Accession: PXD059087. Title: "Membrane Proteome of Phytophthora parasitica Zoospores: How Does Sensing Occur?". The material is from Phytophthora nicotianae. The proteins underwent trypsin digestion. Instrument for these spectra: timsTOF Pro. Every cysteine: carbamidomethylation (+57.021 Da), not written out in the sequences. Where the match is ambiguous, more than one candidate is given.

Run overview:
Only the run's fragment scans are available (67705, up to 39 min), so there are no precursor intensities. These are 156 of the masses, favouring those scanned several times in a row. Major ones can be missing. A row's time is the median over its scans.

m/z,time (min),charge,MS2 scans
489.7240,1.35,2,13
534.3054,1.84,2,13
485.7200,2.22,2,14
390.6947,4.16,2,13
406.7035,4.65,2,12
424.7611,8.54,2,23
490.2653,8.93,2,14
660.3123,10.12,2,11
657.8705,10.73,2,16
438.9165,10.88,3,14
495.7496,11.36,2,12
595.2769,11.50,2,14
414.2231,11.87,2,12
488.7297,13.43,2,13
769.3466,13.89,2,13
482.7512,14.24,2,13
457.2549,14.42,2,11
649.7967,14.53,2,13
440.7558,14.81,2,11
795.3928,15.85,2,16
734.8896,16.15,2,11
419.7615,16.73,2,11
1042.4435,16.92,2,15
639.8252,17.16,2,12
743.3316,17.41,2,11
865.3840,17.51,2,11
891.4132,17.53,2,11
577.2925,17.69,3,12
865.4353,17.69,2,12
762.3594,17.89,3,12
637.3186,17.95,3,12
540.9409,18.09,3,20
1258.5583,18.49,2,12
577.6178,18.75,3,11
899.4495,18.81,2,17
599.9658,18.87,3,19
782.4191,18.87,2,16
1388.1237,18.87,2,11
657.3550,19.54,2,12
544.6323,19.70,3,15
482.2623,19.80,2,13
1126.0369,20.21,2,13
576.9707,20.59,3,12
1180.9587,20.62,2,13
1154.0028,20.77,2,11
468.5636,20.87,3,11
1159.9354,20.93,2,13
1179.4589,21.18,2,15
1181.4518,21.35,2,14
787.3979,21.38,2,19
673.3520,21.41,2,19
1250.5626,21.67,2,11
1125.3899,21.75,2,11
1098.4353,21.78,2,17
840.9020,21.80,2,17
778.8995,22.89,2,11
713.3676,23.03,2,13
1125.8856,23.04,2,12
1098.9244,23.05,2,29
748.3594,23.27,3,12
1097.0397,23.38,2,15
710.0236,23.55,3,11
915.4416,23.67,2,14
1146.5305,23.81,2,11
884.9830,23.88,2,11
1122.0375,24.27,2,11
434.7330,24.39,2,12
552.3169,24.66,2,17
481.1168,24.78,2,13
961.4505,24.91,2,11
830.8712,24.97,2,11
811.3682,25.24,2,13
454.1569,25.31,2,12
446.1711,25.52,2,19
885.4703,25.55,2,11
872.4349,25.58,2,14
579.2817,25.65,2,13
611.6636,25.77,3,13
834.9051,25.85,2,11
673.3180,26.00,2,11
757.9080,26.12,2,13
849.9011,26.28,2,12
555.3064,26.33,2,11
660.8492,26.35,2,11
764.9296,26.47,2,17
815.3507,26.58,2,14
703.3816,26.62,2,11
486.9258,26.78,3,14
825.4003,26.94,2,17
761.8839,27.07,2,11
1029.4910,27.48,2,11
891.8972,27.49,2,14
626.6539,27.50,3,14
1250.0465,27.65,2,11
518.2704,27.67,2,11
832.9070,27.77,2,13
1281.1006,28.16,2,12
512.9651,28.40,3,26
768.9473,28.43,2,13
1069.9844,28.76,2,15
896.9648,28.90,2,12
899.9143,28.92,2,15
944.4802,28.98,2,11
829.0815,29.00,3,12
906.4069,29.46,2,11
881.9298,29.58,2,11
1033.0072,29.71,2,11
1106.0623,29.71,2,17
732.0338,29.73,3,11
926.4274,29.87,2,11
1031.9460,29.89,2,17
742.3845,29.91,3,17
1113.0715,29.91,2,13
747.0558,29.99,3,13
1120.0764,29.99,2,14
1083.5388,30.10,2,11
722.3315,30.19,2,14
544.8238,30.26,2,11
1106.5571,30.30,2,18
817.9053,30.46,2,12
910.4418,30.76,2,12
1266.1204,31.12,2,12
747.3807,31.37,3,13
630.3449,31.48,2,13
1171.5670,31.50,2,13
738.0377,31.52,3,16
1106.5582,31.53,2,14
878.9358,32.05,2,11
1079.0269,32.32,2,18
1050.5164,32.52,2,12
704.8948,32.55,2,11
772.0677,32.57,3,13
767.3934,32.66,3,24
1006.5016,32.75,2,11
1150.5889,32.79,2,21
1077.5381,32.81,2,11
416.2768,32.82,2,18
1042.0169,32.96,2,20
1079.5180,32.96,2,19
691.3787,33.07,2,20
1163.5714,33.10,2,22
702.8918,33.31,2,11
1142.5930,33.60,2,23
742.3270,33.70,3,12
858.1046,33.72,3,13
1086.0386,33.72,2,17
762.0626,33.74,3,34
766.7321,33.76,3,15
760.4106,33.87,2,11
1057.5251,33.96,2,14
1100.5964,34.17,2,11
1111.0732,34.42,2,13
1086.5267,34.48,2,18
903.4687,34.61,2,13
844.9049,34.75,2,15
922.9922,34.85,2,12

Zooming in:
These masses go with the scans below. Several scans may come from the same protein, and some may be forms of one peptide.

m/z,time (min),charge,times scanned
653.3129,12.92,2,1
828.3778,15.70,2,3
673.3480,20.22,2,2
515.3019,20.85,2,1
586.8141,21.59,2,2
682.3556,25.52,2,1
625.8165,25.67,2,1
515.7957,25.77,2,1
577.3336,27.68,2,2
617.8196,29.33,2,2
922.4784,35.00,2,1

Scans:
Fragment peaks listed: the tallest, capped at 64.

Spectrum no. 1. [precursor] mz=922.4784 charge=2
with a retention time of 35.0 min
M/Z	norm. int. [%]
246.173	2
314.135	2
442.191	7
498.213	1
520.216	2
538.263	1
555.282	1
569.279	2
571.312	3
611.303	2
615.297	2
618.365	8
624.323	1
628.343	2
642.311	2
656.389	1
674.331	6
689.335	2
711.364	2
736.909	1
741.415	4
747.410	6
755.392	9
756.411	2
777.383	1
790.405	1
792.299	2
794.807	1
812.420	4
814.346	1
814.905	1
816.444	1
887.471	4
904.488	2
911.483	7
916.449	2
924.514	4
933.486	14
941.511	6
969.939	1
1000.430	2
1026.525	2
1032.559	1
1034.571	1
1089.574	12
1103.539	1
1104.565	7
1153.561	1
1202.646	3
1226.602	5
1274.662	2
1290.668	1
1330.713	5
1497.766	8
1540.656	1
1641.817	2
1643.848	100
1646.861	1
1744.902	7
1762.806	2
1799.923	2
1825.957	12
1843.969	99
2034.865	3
Plausible peptides:
1. VTPSEQLGVWEPFQVK (very likely, 90%)
Source protein: T-complex protein 1 subunit gamma (L917_09483, W2L5S1)
Matched peaks:
- PSE internal, 314.135
- PSEQ internal, 442.191
- PSEQL internal, 555.282
- y5, 618.365
- b6, 642.311
- y6, 747.410
- b7, 755.392
- b8, 812.420
- b9, 911.483
- y7-NH3, 916.449
- y7, 933.486
- y8, 1032.559
- y9, 1089.574
- y10, 1202.646
- b11, 1226.602
- y11, 1330.713
- y14, 1643.848
- y15, 1744.902
- precursor, 1843.969
Looks chimeric with: QISELGIYPAVDPLDSK/2 at m/z 922.98, with b5 571.312, b7 741.415, y10 1104.565, y12 1274.662

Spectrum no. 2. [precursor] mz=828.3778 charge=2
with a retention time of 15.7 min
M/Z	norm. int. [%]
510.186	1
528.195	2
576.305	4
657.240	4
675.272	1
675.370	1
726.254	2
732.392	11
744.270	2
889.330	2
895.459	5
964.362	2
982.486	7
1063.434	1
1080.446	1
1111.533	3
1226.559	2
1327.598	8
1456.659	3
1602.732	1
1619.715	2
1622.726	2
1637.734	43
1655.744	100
Plausible peptides:
1. QAETDESYGVDGVTGK (near certain, 99%)
Source protein: T-complex protein 1 subunit gamma (L917_09483, W2L5S1)
Matched peaks:
- b5-NH3, 528.195
- y6, 576.305
- b6-NH3, 657.240
- y7, 675.370
- y8, 732.392
- b7-NH3, 744.270
- y9, 895.459
- b9-NH3, 964.362
- y10, 982.486
- b10-NH3, 1063.434
- b10, 1080.446
- y11, 1111.533
- y12, 1226.559
- y13, 1327.598
- y14, 1456.659
- precursor, 1655.744

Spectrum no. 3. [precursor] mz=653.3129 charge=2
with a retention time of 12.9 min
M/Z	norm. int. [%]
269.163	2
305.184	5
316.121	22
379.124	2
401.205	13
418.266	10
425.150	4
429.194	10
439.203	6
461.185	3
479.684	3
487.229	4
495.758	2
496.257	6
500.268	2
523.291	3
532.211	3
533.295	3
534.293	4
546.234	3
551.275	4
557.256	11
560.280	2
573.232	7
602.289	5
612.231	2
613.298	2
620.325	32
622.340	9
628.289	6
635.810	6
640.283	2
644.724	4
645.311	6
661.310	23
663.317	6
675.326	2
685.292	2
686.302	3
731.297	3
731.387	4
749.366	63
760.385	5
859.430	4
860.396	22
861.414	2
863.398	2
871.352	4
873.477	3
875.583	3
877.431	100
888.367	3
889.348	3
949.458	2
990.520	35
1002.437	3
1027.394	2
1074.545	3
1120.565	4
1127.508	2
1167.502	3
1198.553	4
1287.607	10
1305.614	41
Plausible peptides:
1. ADEIQESDIGTK (near certain, 99%)
Source protein: T-complex protein 1 subunit gamma (L917_09483, W2L5S1)
Matched peaks:
- y3, 305.184
- a4, 401.205
- y4, 418.266
- b4, 429.194
- y9++, 495.758
- y5, 533.295
- y10-H2O++, 551.275
- b5, 557.256
- y10++, 560.280
- y6, 620.325
- b6, 686.302
- y7, 749.366
- y8-H2O, 859.430
- y8-NH3, 860.396
- y8, 877.431
- b8, 888.367
- y9, 990.520
- precursor, 1305.614

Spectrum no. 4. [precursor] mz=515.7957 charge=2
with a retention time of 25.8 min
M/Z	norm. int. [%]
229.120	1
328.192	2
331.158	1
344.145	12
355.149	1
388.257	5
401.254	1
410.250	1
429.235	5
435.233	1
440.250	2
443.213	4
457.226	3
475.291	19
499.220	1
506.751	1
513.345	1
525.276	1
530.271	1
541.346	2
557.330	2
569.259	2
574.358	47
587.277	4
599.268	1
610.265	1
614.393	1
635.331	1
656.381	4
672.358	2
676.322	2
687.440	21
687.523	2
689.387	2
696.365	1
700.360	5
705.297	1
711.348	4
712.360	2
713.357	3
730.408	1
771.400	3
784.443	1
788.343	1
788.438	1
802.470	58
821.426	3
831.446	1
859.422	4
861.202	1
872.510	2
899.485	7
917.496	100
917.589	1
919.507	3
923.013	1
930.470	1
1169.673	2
Plausible peptides:
1. IDDIVSGLAK (near certain, 99%)
Source protein: T-complex protein 1 subunit gamma (L917_09483, W2L5S1)
Matched peaks:
- b2, 229.120
- b3, 344.145
- y4, 388.257
- a4, 429.235
- DDIV internal, 443.213
- b4, 457.226
- y5, 475.291
- y6-NH3, 557.330
- y6, 574.358
- a7, 672.358
- y7, 687.440
- b7, 700.360
- y8-H2O, 784.443
- y8, 802.470
- y9-H2O, 899.485
- y9, 917.496

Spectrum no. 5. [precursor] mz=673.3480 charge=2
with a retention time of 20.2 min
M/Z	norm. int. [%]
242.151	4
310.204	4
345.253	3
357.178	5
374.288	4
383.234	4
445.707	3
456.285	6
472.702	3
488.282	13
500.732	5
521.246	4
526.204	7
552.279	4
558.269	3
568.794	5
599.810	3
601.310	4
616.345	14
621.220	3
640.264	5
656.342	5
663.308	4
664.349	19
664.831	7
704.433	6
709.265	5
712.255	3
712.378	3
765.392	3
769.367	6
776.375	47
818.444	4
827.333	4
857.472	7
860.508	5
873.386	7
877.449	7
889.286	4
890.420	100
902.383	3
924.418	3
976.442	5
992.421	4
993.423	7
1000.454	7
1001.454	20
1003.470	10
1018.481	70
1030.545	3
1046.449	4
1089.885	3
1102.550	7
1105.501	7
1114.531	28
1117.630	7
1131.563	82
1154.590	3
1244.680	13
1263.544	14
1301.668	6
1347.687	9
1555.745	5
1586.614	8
Plausible peptides:
1. TLLQNCGADVVR (near certain, 99%)
Source protein: T-complex protein 1 subunit gamma (L917_09483, W2L5S1)
Matched peaks:
- LQ internal, 242.151
- b4, 456.285
- y4, 488.282
- y9-H2O++, 500.732
- y6, 616.345
- precursor-H2O++, 664.349
- precursor-NH3++, 664.831
- b7-H2O, 769.367
- y7, 776.375
- y8-NH3, 873.386
- y8, 890.420
- y9-NH3, 1001.454
- y9, 1018.481
- y10-NH3, 1114.531
- y10, 1131.563

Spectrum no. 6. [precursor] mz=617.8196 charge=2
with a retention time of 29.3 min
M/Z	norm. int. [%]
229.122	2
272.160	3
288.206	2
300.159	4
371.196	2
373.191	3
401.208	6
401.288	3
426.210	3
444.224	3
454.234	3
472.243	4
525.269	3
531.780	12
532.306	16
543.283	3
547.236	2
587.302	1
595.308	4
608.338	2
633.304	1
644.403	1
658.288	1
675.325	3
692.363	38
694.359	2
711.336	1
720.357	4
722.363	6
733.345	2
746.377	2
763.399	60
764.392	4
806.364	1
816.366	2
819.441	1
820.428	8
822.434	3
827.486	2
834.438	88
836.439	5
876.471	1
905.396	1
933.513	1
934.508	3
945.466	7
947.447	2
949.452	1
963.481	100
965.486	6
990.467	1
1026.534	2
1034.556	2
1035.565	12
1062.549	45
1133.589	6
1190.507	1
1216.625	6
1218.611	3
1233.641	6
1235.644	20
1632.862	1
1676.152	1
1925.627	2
Plausible peptides:
1. TAVEAACMLLR (near certain, 99%)
Source protein: T-complex protein 1 subunit gamma (L917_09483, W2L5S1)
Matched peaks:
- VE internal, 229.122
- b3, 272.160
- y2, 288.206
- AVE internal, 300.159
- AVEA internal, 371.196
- b4, 401.208
- y3, 401.288
- b5-H2O, 454.234
- b5, 472.243
- b6-H2O, 525.269
- y9++, 531.780
- b6, 543.283
- y5, 692.363
- y6-NH3, 746.377
- y6, 763.399
- y7, 834.438
- y8-H2O, 945.466
- b9, 947.447
- y8, 963.481
- y9, 1062.549
- y10, 1133.589

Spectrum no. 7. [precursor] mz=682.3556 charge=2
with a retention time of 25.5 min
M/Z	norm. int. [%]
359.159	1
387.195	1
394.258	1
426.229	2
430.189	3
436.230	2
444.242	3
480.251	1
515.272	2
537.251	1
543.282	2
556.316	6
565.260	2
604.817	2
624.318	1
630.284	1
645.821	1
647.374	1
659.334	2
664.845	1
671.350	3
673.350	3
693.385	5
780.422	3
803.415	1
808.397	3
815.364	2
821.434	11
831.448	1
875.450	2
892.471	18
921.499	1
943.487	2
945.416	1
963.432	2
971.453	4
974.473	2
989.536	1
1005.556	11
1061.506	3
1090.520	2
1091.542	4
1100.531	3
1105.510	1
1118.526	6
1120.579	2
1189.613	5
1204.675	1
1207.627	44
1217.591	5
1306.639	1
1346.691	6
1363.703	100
Plausible peptides:
1. GVSDLAQHYFVK (near certain, 99%)
Source protein: T-complex protein 1 subunit gamma (L917_09483, W2L5S1)
Matched peaks:
- b4, 359.159
- b6, 543.282
- y4, 556.316
- precursor-H2O++, 673.350
- y5, 693.385
- b8, 808.397
- y6, 821.434
- y7-NH3, 875.450
- y7, 892.471
- b9, 971.453
- y8, 1005.556
- b10-H2O, 1100.531
- b10, 1118.526
- y9, 1120.579
- y10-H2O, 1189.613
- y10, 1207.627
- b11, 1217.591
- precursor, 1363.703

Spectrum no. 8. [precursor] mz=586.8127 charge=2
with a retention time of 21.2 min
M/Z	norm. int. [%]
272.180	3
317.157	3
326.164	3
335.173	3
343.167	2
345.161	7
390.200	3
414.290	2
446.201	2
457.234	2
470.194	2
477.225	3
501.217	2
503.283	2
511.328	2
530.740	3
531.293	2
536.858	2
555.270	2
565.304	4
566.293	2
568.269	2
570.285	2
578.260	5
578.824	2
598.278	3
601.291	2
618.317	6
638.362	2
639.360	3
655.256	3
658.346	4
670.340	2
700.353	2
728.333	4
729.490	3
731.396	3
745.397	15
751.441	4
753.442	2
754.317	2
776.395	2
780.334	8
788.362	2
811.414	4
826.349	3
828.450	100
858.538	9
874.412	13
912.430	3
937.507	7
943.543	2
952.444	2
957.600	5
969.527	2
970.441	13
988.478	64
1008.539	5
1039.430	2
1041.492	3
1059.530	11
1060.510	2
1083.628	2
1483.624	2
Plausible peptides:
1. LACPIDIENK (very likely, 90%)
Source protein: T-complex protein 1 subunit gamma (L917_09483, W2L5S1)
Matched peaks:
- b3, 345.161
- y3, 390.200
- y4, 503.283
- y5-NH3, 601.291
- y5, 618.317
- y6, 731.396
- y7-NH3, 811.414
- y7, 828.450
- y8, 988.478
- y9, 1059.530

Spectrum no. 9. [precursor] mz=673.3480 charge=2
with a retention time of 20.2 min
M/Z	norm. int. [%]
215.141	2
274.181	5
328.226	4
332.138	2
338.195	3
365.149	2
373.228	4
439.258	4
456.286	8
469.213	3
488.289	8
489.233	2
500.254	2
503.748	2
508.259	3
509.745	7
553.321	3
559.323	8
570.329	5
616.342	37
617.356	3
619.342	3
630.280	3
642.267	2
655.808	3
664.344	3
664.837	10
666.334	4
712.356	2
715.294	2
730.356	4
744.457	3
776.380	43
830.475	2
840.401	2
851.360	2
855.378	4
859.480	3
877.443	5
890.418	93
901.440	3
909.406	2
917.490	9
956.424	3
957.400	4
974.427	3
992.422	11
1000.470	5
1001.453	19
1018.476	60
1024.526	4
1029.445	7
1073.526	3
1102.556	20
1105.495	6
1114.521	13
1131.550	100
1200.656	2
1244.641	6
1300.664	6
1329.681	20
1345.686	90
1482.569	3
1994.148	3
The same precursor as scan 5 and at about the same time. Recurring here: that scan's b4, y4, y6, y7, y8, y9 and y10.
Plausible peptides:
1. TLLQNCGADVVR (near certain, 99%)
Source protein: T-complex protein 1 subunit gamma (L917_09483, W2L5S1)
Matched peaks:
- b2, 215.141
- b3, 328.226
- b4-NH3, 439.258
- b4, 456.286
- y4, 488.289
- y9++, 509.745
- y5, 559.323
- b5, 570.329
- y6, 616.342
- precursor-H2O++, 664.344
- precursor-NH3++, 664.837
- b6-H2O, 712.356
- b6, 730.356
- y7, 776.380
- b8-H2O, 840.401
- y8, 890.418
- b9-NH3, 956.424
- y9-H2O, 1000.470
- y9-NH3, 1001.453
- y9, 1018.476
- y10-NH3, 1114.521
- y10, 1131.550
- y11, 1244.641

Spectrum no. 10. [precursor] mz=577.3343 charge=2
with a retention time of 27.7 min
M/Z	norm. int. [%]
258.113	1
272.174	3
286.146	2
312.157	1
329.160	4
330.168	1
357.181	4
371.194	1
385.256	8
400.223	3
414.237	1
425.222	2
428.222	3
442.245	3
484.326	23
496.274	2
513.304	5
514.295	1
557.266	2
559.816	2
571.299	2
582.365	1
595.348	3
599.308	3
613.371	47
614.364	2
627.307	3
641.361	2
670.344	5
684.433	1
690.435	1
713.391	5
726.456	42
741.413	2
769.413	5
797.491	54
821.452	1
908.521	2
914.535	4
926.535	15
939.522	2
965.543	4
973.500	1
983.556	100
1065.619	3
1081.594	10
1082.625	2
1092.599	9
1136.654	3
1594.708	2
Plausible peptides:
1. AVGEALEVIPR (near certain, 99%)
Source protein: T-complex protein 1 subunit gamma (L917_09483, W2L5S1)
Matched peaks:
- y2, 272.174
- b4, 357.181
- GEAL internal, 371.194
- y3, 385.256
- y4, 484.326
- y5, 613.371
- b7, 670.344
- y6, 726.456
- a8, 741.413
- b8, 769.413
- y7, 797.491
- y8-H2O, 908.521
- y8, 926.535
- y9-H2O, 965.543
- y9, 983.556
- y10, 1082.625

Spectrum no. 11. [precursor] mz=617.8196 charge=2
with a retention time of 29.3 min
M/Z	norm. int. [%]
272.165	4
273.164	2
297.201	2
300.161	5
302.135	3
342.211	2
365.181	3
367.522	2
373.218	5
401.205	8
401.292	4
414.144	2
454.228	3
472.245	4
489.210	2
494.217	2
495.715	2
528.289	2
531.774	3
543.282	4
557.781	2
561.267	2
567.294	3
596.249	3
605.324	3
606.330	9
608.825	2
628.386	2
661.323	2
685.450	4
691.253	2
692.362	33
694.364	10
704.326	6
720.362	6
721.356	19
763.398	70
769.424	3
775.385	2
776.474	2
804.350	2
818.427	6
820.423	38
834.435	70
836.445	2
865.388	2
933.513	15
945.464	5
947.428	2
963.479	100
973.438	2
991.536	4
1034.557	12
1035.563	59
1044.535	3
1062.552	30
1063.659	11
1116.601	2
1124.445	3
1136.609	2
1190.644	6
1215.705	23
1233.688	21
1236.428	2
The same precursor as scan 6 and at about the same time. Shared peaks include scan 6's b9, y3, y5, y6, y7, y8, y9 and y9++.
Plausible peptides:
1. TAVEAACMLLR (near certain, 99%)
Source protein: T-complex protein 1 subunit gamma (L917_09483, W2L5S1)
Matched peaks:
- b3, 272.165
- b4, 401.205
- y3, 401.292
- b5-H2O, 454.228
- b5, 472.245
- y9++, 531.774
- b6, 543.282
- y10++, 567.294
- y5, 692.362
- y6, 763.398
- y7, 834.435
- y8-H2O, 945.464
- b9, 947.428
- y8, 963.479
- y9-H2O, 1044.535
- y9, 1062.552

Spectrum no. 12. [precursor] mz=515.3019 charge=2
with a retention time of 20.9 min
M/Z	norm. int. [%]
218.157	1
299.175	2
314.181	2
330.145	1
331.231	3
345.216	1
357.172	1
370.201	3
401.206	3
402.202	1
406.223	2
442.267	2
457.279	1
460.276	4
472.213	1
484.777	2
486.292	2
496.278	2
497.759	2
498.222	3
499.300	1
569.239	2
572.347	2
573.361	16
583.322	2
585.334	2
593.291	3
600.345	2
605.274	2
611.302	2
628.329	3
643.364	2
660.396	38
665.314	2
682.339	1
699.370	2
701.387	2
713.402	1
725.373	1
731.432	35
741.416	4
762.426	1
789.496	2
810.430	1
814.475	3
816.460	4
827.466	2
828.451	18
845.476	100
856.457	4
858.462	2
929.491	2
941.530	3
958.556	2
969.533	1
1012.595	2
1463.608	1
Plausible peptides:
1. ALNASLEIAK (near certain, 99%)
Source protein: T-complex protein 1 subunit gamma (L917_09483, W2L5S1)
Matched peaks:
- b3, 299.175
- y3, 331.231
- ASLE internal, 401.206
- y4-H2O, 442.267
- y4, 460.276
- y5, 573.361
- y6-NH3, 643.364
- y6, 660.396
- b7-NH3, 682.339
- b7, 699.370
- y7, 731.432
- y8-H2O, 827.466
- y8-NH3, 828.451
- y8, 845.476
- y9-NH3, 941.530
- y9, 958.556

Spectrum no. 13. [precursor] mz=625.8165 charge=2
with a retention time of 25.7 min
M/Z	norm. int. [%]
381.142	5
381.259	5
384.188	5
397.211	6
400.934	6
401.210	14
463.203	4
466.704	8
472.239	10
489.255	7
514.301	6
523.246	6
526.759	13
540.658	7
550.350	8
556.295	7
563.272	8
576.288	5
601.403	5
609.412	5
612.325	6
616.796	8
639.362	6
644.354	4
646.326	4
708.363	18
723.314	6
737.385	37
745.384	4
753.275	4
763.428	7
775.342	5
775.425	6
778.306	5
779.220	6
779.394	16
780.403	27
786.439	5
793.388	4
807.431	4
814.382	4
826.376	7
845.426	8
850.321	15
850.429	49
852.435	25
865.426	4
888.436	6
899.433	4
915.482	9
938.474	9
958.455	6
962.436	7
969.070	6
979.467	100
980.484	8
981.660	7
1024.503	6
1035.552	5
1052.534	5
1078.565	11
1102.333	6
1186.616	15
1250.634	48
Against scan 6, the neutral mass is about 15.99 Da heavier. Recurring here: scan 6's b4 and b5. Shifted by that mass: scan 6's y5 to 708.363, y6 to 779.394, y7 to 850.429, y8 to 979.467.
Plausible peptides:
1. TAVEAACM[Oxidation]LLR (very likely, 90%)
Source protein: T-complex protein 1 subunit gamma (L917_09483, W2L5S1)
Matched peaks:
- b4, 401.210
- b5, 472.239
- y5-CH4SO, 644.354
- y5, 708.363
- y6, 779.394
- y7, 850.429
- b9-CH4SO, 899.433
- y8-NH3, 962.436
- y8, 979.467
- precursor, 1250.634

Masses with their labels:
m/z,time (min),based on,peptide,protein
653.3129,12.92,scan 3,ADEIQESDIGTK,T-complex protein 1 subunit gamma (W2L5S1)
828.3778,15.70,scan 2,QAETDESYGVDGVTGK,T-complex protein 1 subunit gamma (W2L5S1)
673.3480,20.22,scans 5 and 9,TLLQNCGADVVR,T-complex protein 1 subunit gamma (W2L5S1)
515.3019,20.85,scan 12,ALNASLEIAK,T-complex protein 1 subunit gamma (W2L5S1)
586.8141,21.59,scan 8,LACPIDIENK,T-complex protein 1 subunit gamma (W2L5S1)
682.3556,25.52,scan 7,GVSDLAQHYFVK,T-complex protein 1 subunit gamma (W2L5S1)
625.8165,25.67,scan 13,TAVEAACM[Oxidation]LLR,T-complex protein 1 subunit gamma (W2L5S1)
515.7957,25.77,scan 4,IDDIVSGLAK,T-complex protein 1 subunit gamma (W2L5S1)
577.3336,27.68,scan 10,AVGEALEVIPR,T-complex protein 1 subunit gamma (W2L5S1)
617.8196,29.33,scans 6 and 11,TAVEAACMLLR,T-complex protein 1 subunit gamma (W2L5S1)
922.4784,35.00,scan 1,VTPSEQLGVWEPFQVK,T-complex protein 1 subunit gamma (W2L5S1)

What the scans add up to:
- Scans 1, 2, 3, 4, 5, 6, 7, 8, 9, 10, 11, 12 and 13: 10 peptides of T-complex protein 1 subunit gamma (L917_09483, W2L5S1). These scans cover residues 164-173, 175-184, 331-342, 371-382, 475-497, 506-537 and 543-563 of its 566 residues.